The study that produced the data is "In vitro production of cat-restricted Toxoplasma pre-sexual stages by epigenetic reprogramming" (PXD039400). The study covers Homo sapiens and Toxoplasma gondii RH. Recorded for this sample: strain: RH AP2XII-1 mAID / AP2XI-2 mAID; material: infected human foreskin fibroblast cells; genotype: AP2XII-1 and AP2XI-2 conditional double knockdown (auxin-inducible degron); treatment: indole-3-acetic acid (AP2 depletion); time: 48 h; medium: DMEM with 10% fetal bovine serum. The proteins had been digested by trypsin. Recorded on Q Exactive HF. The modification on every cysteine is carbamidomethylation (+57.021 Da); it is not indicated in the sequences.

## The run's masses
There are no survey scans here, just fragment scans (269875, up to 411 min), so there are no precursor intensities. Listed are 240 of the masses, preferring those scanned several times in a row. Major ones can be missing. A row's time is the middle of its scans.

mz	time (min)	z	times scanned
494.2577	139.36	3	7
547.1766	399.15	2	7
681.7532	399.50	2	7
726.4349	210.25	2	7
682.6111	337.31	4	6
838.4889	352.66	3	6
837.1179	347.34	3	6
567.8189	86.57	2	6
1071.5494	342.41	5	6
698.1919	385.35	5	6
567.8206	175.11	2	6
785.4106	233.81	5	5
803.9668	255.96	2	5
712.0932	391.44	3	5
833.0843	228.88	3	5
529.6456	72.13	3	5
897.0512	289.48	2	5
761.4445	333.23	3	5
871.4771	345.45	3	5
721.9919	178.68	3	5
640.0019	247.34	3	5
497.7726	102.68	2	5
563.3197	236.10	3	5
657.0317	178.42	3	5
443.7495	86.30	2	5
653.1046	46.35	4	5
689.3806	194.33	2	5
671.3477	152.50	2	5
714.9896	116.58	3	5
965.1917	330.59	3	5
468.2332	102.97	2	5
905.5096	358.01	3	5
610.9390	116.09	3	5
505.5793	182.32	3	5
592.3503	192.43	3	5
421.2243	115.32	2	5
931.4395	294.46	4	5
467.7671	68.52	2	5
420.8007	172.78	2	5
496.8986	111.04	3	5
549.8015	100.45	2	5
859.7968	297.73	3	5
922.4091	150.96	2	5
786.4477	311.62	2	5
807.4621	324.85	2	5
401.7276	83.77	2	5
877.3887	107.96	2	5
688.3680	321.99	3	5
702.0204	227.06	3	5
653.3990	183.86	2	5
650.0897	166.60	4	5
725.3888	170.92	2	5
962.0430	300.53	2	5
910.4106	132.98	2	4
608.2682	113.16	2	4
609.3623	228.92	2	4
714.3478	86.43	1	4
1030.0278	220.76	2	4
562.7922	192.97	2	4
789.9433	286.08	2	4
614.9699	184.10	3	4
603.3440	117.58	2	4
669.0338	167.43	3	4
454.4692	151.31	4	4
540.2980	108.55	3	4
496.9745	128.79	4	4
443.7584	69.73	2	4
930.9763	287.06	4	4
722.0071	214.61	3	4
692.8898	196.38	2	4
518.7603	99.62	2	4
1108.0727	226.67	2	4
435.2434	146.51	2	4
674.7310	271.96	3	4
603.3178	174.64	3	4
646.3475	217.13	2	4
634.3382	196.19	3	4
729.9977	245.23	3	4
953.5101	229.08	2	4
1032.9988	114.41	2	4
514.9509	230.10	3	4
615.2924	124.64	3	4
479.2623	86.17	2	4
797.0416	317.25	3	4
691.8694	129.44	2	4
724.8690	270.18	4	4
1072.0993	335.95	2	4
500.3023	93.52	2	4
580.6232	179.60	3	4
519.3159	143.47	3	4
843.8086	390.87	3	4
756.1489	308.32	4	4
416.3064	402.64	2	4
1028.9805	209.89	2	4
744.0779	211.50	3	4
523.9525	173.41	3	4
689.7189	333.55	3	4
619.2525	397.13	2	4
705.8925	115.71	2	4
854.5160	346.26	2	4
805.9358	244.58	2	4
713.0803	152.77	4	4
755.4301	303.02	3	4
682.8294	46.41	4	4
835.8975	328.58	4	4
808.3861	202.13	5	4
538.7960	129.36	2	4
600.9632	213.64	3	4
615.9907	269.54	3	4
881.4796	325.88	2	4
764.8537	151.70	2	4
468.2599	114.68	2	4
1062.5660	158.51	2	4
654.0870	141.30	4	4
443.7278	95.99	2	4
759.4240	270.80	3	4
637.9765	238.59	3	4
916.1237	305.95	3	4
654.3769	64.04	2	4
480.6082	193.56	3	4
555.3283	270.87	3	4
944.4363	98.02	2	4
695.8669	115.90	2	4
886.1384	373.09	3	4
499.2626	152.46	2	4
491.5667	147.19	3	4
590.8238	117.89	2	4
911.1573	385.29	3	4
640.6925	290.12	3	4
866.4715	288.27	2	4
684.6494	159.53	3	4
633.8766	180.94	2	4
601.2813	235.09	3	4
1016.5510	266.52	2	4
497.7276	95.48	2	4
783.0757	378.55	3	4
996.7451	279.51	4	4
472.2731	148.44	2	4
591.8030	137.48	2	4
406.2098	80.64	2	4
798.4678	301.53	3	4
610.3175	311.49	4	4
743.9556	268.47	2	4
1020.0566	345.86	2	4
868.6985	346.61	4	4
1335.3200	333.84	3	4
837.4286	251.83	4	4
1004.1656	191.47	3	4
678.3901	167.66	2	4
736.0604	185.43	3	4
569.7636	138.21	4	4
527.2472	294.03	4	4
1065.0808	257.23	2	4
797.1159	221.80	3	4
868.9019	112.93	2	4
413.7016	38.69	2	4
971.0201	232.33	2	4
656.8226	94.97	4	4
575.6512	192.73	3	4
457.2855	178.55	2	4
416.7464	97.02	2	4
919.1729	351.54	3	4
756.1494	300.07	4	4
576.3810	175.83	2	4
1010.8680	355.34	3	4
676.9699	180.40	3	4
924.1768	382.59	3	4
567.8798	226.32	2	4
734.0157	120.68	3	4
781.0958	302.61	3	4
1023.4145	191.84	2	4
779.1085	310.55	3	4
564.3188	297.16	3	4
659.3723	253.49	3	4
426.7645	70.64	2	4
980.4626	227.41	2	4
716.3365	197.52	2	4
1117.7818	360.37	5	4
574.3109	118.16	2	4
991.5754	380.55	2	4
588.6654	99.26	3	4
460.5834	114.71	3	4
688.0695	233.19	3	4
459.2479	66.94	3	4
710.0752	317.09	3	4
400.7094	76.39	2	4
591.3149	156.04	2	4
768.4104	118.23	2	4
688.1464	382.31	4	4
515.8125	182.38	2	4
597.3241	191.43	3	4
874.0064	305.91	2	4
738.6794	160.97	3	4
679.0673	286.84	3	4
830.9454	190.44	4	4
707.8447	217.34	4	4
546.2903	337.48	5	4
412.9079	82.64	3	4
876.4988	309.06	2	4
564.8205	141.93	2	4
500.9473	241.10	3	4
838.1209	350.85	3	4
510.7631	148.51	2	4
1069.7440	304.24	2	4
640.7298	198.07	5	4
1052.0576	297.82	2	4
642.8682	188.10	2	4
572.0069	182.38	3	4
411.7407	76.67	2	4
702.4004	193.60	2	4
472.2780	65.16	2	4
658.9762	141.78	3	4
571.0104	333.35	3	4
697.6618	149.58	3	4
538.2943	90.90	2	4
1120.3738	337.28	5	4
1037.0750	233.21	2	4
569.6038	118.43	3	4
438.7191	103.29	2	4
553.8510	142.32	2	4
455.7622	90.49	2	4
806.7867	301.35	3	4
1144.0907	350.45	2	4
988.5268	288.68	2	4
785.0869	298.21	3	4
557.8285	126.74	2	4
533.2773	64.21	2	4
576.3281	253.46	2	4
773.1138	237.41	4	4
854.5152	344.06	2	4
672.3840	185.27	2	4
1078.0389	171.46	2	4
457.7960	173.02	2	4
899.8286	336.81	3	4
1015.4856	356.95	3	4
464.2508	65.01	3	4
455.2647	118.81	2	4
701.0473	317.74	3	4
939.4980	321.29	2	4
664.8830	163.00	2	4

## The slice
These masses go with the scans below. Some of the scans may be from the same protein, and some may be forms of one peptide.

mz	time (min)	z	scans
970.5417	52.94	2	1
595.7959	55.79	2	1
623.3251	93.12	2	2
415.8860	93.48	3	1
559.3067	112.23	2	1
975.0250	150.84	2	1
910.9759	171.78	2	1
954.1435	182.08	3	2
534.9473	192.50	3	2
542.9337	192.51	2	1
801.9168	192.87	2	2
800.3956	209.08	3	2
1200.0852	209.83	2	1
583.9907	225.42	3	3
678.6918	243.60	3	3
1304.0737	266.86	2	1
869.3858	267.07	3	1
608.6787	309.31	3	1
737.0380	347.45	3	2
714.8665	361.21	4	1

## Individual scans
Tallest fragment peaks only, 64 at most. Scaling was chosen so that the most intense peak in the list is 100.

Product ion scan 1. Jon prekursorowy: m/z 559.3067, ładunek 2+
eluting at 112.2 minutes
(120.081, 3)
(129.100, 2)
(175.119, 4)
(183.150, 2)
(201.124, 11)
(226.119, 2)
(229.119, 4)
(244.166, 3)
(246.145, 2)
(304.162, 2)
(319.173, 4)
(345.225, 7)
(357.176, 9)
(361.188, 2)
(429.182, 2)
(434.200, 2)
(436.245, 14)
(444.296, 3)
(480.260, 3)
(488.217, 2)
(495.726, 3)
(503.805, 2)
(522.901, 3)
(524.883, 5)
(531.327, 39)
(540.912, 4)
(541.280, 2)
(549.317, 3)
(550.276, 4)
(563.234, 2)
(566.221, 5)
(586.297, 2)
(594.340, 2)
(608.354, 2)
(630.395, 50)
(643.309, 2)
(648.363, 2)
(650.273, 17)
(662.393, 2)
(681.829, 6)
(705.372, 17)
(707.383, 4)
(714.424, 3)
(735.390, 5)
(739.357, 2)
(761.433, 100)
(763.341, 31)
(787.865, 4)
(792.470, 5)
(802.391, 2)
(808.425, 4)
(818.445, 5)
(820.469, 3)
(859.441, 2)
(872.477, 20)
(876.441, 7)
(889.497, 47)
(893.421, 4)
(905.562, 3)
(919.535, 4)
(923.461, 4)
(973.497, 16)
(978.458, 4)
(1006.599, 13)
Peak labels:
175.12	y1
345.23	y3
444.30	y4
531.33	y5
630.40	y6
761.43	y7
889.50	y8
229.12	b2
357.18	b3
488.22	b4
872.48	y8-NH3
436.25	y8-H2O^2+
201.12	a2
Assignment: DLQMVSVGLR, almost certain
Likely also present: FKGFPQPILSEDGSR (3+), giving y3 319.17, y4 434.20, b4 480.26, y6 650.27, b6 705.37, y8 876.44, y9 973.50

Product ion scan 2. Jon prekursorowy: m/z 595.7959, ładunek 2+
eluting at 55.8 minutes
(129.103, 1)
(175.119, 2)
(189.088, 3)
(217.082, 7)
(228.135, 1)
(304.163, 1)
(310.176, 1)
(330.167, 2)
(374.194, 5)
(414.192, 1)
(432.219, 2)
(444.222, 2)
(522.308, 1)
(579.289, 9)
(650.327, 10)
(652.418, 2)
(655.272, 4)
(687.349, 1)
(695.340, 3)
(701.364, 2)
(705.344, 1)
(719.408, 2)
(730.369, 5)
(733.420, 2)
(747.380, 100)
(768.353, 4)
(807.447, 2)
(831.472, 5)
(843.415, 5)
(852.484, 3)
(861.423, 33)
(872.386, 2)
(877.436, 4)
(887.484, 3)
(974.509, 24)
Peak labels:
175.12	y1
304.16	y2
432.22	y3
579.29	y4
650.33	y5
747.38	y6
374.19	y6^2+
861.42	y7
974.51	y8
217.08	b2
330.17	b3
843.42	y7-H2O
189.09	a2
228.14	internal-LN
444.22	internal-PAFQ
Assignment: SELNPAFQER, almost certain

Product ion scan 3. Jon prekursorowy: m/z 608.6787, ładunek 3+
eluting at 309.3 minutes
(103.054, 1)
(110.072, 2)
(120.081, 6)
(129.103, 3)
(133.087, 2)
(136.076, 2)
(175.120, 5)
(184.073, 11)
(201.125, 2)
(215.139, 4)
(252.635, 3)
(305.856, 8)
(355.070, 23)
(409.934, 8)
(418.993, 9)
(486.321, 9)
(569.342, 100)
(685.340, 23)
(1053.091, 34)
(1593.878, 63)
Peak labels:
175.12	y1
569.34	y5
685.34	b6
215.14	a2
201.13	internal-SL
Assignment: LEEIAELVASSLPSPLR, about even

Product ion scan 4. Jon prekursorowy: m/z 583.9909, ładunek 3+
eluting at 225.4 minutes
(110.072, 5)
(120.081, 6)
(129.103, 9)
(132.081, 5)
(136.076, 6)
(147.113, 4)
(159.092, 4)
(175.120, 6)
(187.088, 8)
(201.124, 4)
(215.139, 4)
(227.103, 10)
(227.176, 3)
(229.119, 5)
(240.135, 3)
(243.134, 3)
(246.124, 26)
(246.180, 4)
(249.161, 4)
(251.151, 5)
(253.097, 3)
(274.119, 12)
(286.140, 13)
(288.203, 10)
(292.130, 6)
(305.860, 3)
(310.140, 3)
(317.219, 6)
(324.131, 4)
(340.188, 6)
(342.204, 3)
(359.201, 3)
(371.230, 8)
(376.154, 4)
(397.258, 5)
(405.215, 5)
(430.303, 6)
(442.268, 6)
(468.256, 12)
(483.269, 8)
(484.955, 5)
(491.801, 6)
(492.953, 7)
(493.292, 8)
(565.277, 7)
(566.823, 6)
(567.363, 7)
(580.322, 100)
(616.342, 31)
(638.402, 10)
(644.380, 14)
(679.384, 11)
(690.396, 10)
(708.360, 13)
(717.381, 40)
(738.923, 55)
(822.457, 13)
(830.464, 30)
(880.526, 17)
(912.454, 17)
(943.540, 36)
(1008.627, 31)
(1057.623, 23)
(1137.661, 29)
Peak labels:
147.11	y1
246.18	y2
317.22	y3
430.30	y4
567.36	y5
638.40	y6
880.53	y8
1008.63	y9
1137.66	y10
690.40	y12^2+
738.92	y13^2+
492.95	y13^3+
274.12	b2
717.38	b12^2+
129.10	y1-H2O
708.36	b12-H2O^2+
246.12	a2
340.19	internal-PEL
371.23	internal-LEK
442.27	internal-KELA
110.07	imm. H
159.09	imm. W
493.29	y13^3+ 13C
Assignment: SWPELEKELAHLAVK, almost certain
Likely also present: LGDIYQLLLHPGPPGR (3+), giving y1 175.12, b3 286.14, y5 483.27, y6 580.32, y8 830.46

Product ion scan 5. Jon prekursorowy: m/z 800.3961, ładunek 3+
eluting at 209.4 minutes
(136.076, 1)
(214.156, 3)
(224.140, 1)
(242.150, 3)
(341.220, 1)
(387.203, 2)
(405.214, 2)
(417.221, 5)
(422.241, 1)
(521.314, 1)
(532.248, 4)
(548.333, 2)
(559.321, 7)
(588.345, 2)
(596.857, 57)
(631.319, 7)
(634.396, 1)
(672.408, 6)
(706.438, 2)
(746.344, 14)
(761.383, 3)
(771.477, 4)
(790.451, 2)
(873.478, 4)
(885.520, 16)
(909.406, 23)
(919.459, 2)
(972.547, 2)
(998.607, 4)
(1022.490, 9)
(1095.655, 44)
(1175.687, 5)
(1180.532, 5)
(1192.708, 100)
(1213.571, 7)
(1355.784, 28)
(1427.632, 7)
Peak labels:
417.22	y4
532.25	y5
631.32	y6
746.34	y7
909.41	y8
1022.49	y9
1427.63	y13
341.22	b4
873.48	b10
972.55	b11
136.08	imm. Y
Assignment: AGVLLGSAGFVASSCLYDVDGGQR, highly likely
Likely also present: QIYPPINVLPSLSR (2+), giving b2 242.15, b3 405.21, y5 559.32, y6 672.41, y7 771.48, y8 885.52, y9 998.61, y10 1095.66, y11 1192.71

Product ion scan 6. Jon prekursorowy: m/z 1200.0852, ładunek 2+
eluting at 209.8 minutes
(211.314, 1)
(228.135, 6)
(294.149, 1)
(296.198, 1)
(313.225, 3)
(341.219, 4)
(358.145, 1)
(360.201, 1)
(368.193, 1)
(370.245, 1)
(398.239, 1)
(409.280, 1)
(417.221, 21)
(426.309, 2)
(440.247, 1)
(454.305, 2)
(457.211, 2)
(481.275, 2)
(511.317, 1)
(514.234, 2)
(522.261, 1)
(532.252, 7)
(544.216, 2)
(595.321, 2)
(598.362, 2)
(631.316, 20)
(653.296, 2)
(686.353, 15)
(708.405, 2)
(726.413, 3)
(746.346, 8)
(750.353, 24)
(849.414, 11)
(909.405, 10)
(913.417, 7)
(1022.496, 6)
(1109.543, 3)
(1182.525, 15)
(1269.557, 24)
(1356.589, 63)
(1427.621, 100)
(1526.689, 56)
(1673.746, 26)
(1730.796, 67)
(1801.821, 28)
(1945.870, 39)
The same neutral mass as scan 5, in a different charge state and at about the same time. Shared peaks include that scan's b4, y4, y5, y6, y7, y8, y9 and y13.
Peak labels:
360.20	y3
417.22	y4
532.25	y5
631.32	y6
746.35	y7
909.41	y8
1022.50	y9
1182.53	y10
1269.56	y11
1356.59	y12
1427.62	y13
1526.69	y14
1673.75	y15
1730.80	y16
1801.82	y17
1945.87	y19
228.14	b3
341.22	b4
454.31	b5
511.32	b6
598.36	b7
726.41	b9
514.23	y5-H2O
708.41	b9-H2O
313.23	a4
426.31	a5
Assignment: AGVLLGSAGFVASSCLYDVDGGQR, almost certain

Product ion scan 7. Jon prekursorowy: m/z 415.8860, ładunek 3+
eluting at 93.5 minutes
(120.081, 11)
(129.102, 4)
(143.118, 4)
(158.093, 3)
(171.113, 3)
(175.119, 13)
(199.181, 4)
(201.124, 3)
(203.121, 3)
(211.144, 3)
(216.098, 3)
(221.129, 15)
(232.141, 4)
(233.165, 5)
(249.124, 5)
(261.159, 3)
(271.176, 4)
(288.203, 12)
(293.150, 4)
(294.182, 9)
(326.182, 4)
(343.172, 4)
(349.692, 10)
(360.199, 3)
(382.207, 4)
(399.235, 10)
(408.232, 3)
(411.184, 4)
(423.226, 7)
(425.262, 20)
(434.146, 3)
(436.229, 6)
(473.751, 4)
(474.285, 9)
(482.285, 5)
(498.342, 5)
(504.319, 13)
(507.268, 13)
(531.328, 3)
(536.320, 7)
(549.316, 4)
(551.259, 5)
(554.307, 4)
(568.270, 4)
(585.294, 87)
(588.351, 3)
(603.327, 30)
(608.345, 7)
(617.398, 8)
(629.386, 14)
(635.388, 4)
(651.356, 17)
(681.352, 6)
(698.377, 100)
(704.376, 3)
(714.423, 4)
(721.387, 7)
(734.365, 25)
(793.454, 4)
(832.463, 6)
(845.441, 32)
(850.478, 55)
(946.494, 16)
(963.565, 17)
Peak labels:
175.12	y1
288.20	y2
425.26	y3
585.29	y4
293.15	y4^2+
698.38	y5
349.69	y5^2+
845.44	y6
423.23	y6^2+
946.49	y7
473.75	y7^2+
158.09	y1-NH3
271.18	y2-NH3
408.23	y3-NH3
568.27	y4-NH3
681.35	y5-NH3
143.12	internal-AV-CO
171.11	internal-AV
201.12	internal-VT
221.13	internal-TF-CO
233.17	internal-FL-CO
249.12	internal-TF
261.16	internal-FL
411.18	internal-LCH
120.08	imm. F
Assignment: EAVTFLCHIR, almost certain

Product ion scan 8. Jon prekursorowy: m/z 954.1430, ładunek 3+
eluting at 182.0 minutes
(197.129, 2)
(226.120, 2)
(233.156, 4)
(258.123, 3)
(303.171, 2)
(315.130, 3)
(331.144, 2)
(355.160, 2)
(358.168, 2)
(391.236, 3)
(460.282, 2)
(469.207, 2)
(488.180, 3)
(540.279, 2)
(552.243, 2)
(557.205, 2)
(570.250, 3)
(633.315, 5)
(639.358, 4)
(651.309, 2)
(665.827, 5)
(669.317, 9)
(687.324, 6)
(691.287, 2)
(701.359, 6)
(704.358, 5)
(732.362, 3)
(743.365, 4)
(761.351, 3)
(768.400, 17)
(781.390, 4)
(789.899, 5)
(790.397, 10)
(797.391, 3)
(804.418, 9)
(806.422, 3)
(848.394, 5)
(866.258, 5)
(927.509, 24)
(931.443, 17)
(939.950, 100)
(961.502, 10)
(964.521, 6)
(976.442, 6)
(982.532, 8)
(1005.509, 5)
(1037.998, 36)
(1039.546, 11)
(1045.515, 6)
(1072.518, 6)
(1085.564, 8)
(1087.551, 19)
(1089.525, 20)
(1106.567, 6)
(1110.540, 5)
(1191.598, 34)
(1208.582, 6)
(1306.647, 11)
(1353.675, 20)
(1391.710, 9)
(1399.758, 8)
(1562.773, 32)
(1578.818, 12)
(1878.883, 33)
Peak labels:
961.50	y8
1191.60	y10
1391.71	y12
1878.88	y17
939.95	y17^2+
1038.00	y19^2+
1087.55	y20^2+
358.17	b5
687.32	b8
982.53	b11
931.44	y17-NH3^2+
469.21	b6-H2O
570.25	b7-H2O
669.32	b8-H2O
768.40	b9-H2O
964.52	b11-H2O
197.13	internal-VP
488.18	internal-PSMGD
Assignment: SAAGAETVVPVPSMGDSITEGSLNEWKK, highly likely

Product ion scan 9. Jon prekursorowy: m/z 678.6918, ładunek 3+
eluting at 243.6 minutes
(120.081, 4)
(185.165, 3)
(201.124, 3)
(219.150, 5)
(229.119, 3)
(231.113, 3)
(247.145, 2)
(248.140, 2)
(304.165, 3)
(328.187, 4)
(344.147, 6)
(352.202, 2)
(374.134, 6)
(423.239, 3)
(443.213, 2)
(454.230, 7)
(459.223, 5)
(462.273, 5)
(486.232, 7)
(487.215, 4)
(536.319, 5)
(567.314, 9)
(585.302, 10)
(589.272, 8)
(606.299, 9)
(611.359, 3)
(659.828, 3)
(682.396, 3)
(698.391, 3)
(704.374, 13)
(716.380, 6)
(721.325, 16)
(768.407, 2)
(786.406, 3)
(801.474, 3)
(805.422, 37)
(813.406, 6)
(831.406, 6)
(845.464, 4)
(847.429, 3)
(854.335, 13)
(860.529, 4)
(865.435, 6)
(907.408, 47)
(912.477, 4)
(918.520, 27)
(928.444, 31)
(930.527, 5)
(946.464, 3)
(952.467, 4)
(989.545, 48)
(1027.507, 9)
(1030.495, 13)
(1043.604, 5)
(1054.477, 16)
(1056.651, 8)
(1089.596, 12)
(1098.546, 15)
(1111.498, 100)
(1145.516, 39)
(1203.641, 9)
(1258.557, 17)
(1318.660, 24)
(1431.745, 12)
Peak labels:
454.23	y4
567.31	y5
704.37	y6
805.42	y7
989.55	y9
1203.64	y11
1318.66	y12
659.83	y12^2+
1431.75	y13
716.38	y13^2+
946.46	b8
374.13	b3-NH3
486.23	b4-H2O
487.22	b4-NH3
585.30	b5-H2O
698.39	b6-H2O
813.41	b7-H2O
928.44	b8-H2O
1027.51	b9-H2O
1098.55	b10-H2O
248.14	a2
201.12	internal-LS
229.12	internal-DL
328.19	internal-DLV
344.15	internal-LDD
423.24	internal-AITH
443.21	internal-VLDD
120.08	imm. F
Assignment: QFDLVLDDVAITHLSYGK, almost certain

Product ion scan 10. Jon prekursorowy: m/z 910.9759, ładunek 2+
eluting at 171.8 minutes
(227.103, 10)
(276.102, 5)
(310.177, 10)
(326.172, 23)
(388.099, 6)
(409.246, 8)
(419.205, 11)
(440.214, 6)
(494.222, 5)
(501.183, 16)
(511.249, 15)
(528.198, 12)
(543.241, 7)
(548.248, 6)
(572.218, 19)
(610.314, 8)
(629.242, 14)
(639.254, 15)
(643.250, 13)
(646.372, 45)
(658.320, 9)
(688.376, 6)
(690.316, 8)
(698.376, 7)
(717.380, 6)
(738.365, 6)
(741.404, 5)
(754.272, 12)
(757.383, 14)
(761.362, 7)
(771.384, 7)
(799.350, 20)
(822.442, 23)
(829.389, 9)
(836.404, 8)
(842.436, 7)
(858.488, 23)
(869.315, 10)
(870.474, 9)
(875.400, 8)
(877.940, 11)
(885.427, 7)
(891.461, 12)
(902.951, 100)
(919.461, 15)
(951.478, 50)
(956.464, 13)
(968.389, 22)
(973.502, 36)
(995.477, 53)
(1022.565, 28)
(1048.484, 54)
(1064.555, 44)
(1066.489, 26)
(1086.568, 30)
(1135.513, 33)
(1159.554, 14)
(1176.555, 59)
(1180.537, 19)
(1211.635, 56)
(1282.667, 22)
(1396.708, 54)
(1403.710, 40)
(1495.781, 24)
Peak labels:
310.18	y2
409.25	y3
822.44	y7
951.48	y8
1064.56	y9
1211.64	y10
1282.67	y11
1396.71	y12
1495.78	y13
326.17	b3
610.31	b6
757.38	b7
870.47	b8
440.21	internal-PEVN
511.25	internal-PEVNA
658.32	internal-PEVNAF
Assignment: VPEVNAFIEGNEIVYK, almost certain
Likely also present: RFDEILEASDGIMVAR (2+), giving b3 419.21, b4 548.25, y6 646.37, y9 919.46, b10 1176.56

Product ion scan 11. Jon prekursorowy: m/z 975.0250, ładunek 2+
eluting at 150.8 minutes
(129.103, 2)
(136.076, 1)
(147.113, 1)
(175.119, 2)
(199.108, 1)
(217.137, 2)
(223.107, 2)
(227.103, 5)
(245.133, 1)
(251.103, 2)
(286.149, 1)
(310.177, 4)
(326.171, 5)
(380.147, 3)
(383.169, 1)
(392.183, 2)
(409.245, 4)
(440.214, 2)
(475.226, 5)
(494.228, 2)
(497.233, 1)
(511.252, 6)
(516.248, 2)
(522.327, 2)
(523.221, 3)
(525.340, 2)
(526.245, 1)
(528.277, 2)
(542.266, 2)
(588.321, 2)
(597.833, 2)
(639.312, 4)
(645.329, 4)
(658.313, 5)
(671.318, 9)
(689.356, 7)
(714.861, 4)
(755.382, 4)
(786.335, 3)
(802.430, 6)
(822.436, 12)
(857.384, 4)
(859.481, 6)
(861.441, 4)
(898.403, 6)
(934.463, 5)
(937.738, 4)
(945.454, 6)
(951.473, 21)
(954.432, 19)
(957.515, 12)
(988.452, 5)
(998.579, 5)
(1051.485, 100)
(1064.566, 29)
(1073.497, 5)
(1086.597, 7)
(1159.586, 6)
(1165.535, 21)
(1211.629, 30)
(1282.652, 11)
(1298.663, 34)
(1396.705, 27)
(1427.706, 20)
Relative to scan 10, the neutral mass is about 128.10 Da heavier. Recurring here: that scan's y2, y3, y7, y8, y9, y10, y11 and y12. Shifted by that mass: scan 10's b8 to 998.58 (b9 here).
Peak labels:
147.11	y1
310.18	y2
409.25	y3
522.33	y4
822.44	y7
951.47	y8
1064.57	y9
1211.63	y10
1282.65	y11
1396.71	y12
861.44	y15^2+
998.58	b9
1298.66	b12
1427.71	b13
129.10	y1-H2O
934.46	y8-NH3
199.11	internal-PE-CO
227.10	internal-PE
326.17	internal-VPE
440.21	internal-PEVN
511.25	internal-PEVNA
136.08	imm. Y
Assignment: KVPEVNAFIEGNEIVYK, almost certain

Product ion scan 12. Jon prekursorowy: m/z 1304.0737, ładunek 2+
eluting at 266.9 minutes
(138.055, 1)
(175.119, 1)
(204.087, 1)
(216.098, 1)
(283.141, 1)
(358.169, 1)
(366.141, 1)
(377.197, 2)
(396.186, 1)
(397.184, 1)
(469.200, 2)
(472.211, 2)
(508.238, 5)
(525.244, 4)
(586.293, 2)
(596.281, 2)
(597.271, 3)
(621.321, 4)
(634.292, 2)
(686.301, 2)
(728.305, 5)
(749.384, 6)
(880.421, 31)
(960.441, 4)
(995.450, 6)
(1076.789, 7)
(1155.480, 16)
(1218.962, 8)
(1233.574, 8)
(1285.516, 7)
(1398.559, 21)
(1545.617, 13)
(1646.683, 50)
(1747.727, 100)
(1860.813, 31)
Peak labels:
175.12	y1
377.20	y3
508.24	y4
621.32	y5
749.38	y7
880.42	y8
995.45	y9
1155.48	y10
1398.56	y12
1646.68	y14
1747.73	y15
1860.81	y16
472.21	b5
525.24	b6-H2O
596.28	b7-H2O
728.31	b8-NH3
216.10	internal-NT
Assignment: GAQNTAAMLTTFNECDMGALMAMR at M+2, almost certain

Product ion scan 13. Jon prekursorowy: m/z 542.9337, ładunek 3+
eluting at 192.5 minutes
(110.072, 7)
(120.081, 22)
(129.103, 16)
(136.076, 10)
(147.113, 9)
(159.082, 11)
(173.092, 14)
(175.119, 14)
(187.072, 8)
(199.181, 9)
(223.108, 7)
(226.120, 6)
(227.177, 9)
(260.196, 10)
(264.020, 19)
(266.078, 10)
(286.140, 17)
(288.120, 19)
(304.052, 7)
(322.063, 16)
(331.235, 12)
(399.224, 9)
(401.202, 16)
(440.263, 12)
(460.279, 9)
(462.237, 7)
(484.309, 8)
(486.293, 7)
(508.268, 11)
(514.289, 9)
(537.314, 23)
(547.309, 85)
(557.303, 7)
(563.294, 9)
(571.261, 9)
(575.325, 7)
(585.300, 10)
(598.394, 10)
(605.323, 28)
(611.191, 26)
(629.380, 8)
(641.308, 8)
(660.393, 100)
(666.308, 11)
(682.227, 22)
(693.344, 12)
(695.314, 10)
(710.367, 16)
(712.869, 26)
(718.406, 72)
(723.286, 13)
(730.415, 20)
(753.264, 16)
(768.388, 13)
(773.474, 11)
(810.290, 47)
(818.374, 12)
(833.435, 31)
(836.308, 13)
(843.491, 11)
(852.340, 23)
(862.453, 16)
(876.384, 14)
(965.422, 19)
Peak labels:
147.11	y1
260.20	y2
331.24	y3
460.28	y4
547.31	y5
660.39	y6
773.47	y7
611.19	b6
682.23	b7
753.26	b8
129.10	y1-H2O
836.31	b9-H2O
288.12	internal-SEA
401.20	internal-ISEA
Assignment: AEGEAEAATLISEAIK + an aluminium ion in place of three protons (+23.958 Da) (site open), highly likely

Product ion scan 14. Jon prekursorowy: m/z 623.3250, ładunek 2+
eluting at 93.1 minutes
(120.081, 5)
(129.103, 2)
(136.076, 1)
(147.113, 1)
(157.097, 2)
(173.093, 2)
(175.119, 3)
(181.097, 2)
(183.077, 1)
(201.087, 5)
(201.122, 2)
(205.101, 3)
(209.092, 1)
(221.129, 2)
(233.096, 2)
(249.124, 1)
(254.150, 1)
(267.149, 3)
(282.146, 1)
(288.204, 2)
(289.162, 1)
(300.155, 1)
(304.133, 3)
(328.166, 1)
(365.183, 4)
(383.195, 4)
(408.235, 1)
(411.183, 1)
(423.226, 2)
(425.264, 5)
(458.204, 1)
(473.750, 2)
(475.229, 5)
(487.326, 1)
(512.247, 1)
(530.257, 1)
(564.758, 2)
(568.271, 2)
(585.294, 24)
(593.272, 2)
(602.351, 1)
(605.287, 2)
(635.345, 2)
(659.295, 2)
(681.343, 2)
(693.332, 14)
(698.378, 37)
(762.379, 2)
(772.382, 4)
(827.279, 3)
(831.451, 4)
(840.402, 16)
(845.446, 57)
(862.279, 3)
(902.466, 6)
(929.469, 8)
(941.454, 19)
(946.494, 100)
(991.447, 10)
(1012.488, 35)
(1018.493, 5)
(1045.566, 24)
The same neutral mass as scan 7, at another charge and at about the same time. Shared peaks include that scan's y2, y3, y4, y5, y6, y6^2+, y7 and y7^2+.
Peak labels:
175.12	y1
288.20	y2
425.26	y3
585.29	y4
698.38	y5
845.45	y6
423.23	y6^2+
946.49	y7
473.75	y7^2+
1045.57	y8
201.09	b2
300.16	b3
408.24	y3-NH3
568.27	y4-NH3
929.47	y7-NH3
183.08	b2-H2O
282.15	b3-H2O
383.20	b4-H2O
530.26	b5-H2O
173.09	a2
201.12	internal-VT
221.13	internal-TF-CO
249.12	internal-TF
411.18	internal-LCH
120.08	imm. F
Assignment: EAVTFLCHIR, almost certain
Likely also present: TMATFAFGENR (2+), giving b2 233.10, y2 289.16, b3 304.13, y4 475.23, y6 693.33, y7 840.40, y8 941.45, y9 1012.49

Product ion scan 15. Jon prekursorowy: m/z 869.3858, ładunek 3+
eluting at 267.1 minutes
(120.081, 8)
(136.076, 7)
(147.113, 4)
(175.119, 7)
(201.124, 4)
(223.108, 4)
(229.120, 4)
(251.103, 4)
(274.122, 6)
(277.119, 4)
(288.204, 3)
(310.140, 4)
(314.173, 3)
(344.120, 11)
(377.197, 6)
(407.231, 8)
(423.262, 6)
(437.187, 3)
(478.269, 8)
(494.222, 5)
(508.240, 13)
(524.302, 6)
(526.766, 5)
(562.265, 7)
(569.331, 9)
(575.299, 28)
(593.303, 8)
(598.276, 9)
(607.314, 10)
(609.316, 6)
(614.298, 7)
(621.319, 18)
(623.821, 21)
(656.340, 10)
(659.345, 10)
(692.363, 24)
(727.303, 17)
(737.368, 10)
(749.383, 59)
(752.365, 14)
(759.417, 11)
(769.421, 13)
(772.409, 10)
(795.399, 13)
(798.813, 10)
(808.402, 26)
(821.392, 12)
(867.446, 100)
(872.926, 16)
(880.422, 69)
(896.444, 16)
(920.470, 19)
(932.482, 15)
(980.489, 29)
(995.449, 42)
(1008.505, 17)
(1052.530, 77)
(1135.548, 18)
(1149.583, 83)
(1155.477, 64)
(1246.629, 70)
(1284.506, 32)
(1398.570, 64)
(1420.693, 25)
Peak labels:
175.12	y1
377.20	y3
508.24	y4
621.32	y5
692.36	y6
749.38	y7
880.42	y8
995.45	y9
1155.48	y10
1284.51	y11
1398.57	y12
614.30	b7
274.12	internal-AAM
120.08	imm. F
Assignment: GAQNTAAMLTTFNECDMGALMAMR at M+1, almost certain

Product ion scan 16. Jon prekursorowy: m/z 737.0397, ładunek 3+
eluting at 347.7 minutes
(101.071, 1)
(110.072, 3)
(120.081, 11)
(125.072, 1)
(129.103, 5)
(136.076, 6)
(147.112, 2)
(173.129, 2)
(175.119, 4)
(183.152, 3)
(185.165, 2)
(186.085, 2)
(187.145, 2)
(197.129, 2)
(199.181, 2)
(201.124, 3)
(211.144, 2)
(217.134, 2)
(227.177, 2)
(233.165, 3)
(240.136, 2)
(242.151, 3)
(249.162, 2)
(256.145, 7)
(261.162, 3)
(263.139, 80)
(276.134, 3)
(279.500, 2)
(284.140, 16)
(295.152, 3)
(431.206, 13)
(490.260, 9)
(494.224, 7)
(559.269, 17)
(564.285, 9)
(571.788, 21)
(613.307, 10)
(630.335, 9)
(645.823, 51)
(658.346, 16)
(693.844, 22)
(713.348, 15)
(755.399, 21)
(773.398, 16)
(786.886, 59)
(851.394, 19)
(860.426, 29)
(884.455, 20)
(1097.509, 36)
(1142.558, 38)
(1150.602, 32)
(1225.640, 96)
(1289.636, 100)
Peak labels:
263.14	y2
490.26	y4
1142.56	b10
571.79	b10^2+
1289.64	b11
693.84	b12^2+
786.89	b13^2+
860.43	b14^2+
1225.64	b11-CH4SO
197.13	internal-VP
211.14	internal-PI
256.15	internal-PW-CO
276.13	internal-FQ
284.14	internal-PW
431.21	internal-FPW
559.27	internal-PWFQ
101.07	imm. Q
110.07	imm. H
120.08	imm. F
136.08	imm. Y
Assignment: KPIGEGM[Oxidation]HLYFPWFQVPF, highly likely

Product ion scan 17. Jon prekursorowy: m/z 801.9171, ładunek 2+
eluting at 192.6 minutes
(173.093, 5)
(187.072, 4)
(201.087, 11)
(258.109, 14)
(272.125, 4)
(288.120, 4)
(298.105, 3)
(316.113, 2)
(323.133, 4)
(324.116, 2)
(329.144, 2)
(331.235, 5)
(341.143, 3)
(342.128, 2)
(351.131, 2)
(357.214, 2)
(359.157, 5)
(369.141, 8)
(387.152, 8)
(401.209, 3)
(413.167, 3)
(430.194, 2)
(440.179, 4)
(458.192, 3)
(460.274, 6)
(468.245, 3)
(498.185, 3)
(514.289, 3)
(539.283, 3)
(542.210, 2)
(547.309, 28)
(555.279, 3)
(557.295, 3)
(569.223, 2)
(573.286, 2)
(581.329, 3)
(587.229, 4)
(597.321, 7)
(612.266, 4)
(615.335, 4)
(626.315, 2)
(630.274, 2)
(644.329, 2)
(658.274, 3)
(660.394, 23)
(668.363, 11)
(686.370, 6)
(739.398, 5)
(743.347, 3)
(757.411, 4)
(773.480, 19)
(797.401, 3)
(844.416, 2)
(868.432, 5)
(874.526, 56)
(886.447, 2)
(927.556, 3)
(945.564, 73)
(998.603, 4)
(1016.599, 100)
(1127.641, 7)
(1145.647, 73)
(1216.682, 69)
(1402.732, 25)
Against scan 13, the neutral mass is about 23.96 Da lighter. Shared peaks include that scan's y3, y4, y5, y6 and y7. Moved by the same mass: that scan's b6 to 587.23, b7 to 658.27.
Peak labels:
331.24	y3
460.27	y4
547.31	y5
660.39	y6
773.48	y7
874.53	y8
945.56	y9
1016.60	y10
1145.65	y11
1216.68	y12
1402.73	y14
201.09	b2
258.11	b3
387.15	b4
458.19	b5
587.23	b6
658.27	b7
927.56	y9-H2O
1127.64	y11-H2O
369.14	b4-H2O
440.18	b5-H2O
569.22	b6-H2O
173.09	a2
359.16	a4
430.19	a5
630.27	a7
187.07	internal-EG
272.13	internal-AEA
288.12	internal-SEA
298.11	internal-EGE-H2O
316.11	internal-EGE
357.21	internal-AATL
Assignment: AEGEAEAATLISEAIK, almost certain

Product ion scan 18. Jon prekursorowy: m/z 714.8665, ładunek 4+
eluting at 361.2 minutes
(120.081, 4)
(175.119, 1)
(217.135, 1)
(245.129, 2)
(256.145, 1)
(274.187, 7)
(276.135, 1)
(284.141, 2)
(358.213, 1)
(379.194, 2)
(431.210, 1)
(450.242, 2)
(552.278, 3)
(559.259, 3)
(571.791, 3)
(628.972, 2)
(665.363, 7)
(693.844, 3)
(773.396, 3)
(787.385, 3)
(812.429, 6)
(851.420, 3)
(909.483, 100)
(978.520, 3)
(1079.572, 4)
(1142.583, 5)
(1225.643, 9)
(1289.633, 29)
Peak labels:
175.12	y1
274.19	y2
552.28	y4
665.36	y5
812.43	y6
909.48	y7
571.79	b10^2+
1289.63	b11
693.84	b12^2+
1225.64	b11-CH4SO
851.42	b14-H2O^2+
217.14	internal-FP-CO
245.13	internal-FP
256.15	internal-PW-CO
276.14	internal-FQ
284.14	internal-PW
358.21	internal-PFL
431.21	internal-FPW
120.08	imm. F
Assignment: KPIGEGM[Oxidation]HLYFPWFQVPFLYDVR at M+1, highly likely

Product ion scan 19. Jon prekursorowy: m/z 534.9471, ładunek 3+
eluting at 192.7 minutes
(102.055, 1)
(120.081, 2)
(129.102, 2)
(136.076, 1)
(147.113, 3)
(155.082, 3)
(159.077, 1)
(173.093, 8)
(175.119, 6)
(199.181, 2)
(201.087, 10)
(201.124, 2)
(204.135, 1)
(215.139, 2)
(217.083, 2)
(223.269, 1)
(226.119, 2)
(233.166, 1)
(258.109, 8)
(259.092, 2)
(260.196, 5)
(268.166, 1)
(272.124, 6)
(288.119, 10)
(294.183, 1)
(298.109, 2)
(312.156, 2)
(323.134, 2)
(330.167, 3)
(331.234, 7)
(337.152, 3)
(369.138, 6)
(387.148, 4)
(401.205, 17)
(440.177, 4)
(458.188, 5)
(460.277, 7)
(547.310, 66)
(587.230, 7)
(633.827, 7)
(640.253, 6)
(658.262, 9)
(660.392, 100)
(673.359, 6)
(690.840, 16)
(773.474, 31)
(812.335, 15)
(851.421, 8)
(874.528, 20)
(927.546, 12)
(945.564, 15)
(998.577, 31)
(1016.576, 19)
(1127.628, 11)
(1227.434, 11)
The same neutral mass as scan 17, in a different charge state and at about the same time. The peaks in common include that scan's b7, y3, y4, y5, y6, y7, y8 and y9.
Peak labels:
147.11	y1
260.20	y2
331.23	y3
460.28	y4
547.31	y5
660.39	y6
773.47	y7
874.53	y8
945.56	y9
673.36	y13^2+
201.09	b2
258.11	b3
387.15	b4
458.19	b5
587.23	b6
658.26	b7
129.10	y1-H2O
927.55	y9-H2O
998.58	y10-H2O
1127.63	y11-H2O
369.14	b4-H2O
440.18	b5-H2O
640.25	b7-H2O
812.34	b9-H2O
173.09	a2
201.12	internal-IS
215.14	internal-TL
217.08	internal-SE
272.12	internal-AEA
288.12	internal-SEA
312.16	internal-ISE-H2O
330.17	internal-ISE
401.21	internal-ISEA
102.06	imm. E
Assignment: AEGEAEAATLISEAIK, almost certain

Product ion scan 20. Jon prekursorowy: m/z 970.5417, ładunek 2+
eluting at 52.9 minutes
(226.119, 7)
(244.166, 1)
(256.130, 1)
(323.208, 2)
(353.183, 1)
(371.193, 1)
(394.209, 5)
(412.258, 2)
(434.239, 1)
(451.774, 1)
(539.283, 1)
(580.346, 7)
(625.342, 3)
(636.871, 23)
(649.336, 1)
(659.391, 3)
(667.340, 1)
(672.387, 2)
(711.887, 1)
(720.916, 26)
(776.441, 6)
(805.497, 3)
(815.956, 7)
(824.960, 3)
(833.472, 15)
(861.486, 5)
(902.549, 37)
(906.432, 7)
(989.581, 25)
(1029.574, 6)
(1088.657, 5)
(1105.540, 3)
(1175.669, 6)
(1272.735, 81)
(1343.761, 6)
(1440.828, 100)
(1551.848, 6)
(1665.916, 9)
Peak labels:
244.17	y2
412.26	y4
580.35	y6
805.50	y8
902.55	y9
989.58	y10
1088.66	y11
1175.67	y12
1272.74	y13
636.87	y13^2+
1343.76	y14
672.39	y14^2+
1440.83	y15
720.92	y15^2+
833.47	y17^2+
371.19	b4
667.34	b7
1551.85	y16-NH3
776.44	y16-NH3^2+
824.96	y17-NH3^2+
256.13	b3-H2O
353.18	b4-H2O
649.34	b7-H2O
226.12	internal-PQ
323.21	internal-PPK
394.21	internal-PQPA
434.24	internal-PAPAP
539.28	internal-PAPSVS
Assignment: SSVPQPAPSVSPPKPAPAPK at M+1, almost certain

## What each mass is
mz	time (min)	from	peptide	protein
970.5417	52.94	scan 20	SSVPQPAPSVSPPKPAPAPK at M+1	dihydrolipoyllysine-residue succinyltransferase (B9PQP0)
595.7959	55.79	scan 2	SELNPAFQER	dihydrolipoyllysine-residue succinyltransferase (B9PQP0)
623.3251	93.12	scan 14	EAVTFLCHIR	dihydrolipoyllysine-residue succinyltransferase (B9PQP0)
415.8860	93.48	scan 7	EAVTFLCHIR	dihydrolipoyllysine-residue succinyltransferase (B9PQP0)
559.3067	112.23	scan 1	DLQMVSVGLR	Prohibitin (B9PP22)
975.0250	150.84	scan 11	KVPEVNAFIEGNEIVYK	dihydrolipoyllysine-residue succinyltransferase (B9PQP0)
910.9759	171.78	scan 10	VPEVNAFIEGNEIVYK	dihydrolipoyllysine-residue succinyltransferase (B9PQP0)
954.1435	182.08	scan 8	SAAGAETVVPVPSMGDSITEGSLNEWKK	dihydrolipoyllysine-residue succinyltransferase (B9PQP0)
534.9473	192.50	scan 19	AEGEAEAATLISEAIK	Prohibitin (B9PP22)
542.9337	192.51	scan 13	AEGEAEAATLISEAIK plus an aluminium ion in place of three protons (+23.958 Da), site not determined	Prohibitin (B9PP22)
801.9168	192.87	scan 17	AEGEAEAATLISEAIK	Prohibitin (B9PP22)
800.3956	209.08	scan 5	AGVLLGSAGFVASSCLYDVDGGQR	Prohibitin (B9PP22)
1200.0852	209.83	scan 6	AGVLLGSAGFVASSCLYDVDGGQR	Prohibitin (B9PP22)
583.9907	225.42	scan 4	SWPELEKELAHLAVK	dihydrolipoyllysine-residue succinyltransferase (B9PQP0)
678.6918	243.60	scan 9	QFDLVLDDVAITHLSYGK	Prohibitin (B9PP22)
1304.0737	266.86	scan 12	GAQNTAAMLTTFNECDMGALMAMR at M+2	dihydrolipoyllysine-residue succinyltransferase (B9PQP0)
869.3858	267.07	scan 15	GAQNTAAMLTTFNECDMGALMAMR at M+1	dihydrolipoyllysine-residue succinyltransferase (B9PQP0)
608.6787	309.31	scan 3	LEEIAELVASSLPSPLR (uncertain)	PPP4R3A, if the peptide is right
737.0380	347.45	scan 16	KPIGEGM[Oxidation]HLYFPWFQVPF	Prohibitin (B9PP22)
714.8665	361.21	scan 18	KPIGEGM[Oxidation]HLYFPWFQVPFLYDVR at M+1	Prohibitin (B9PP22)

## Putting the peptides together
- Scans 1, 5, 6, 9, 13, 16, 17, 18 and 19: 6 peptides of Prohibitin (BN1205_103680, B9PP22, Toxoplasma gondii). These scans cover residues 12-35, 48-70, 84-93, 160-177 and 214-229 of its 271 residues.
- Scans 2, 4, 7, 8, 10, 11, 12, 14, 15 and 20: 8 peptides of dihydrolipoyllysine-residue succinyltransferase (BN1205_070400, B9PQP0, Toxoplasma gondii). These scans cover residues 88-115, 206-225, 259-292, 313-329, 356-370 and 448-457 of its 470 residues.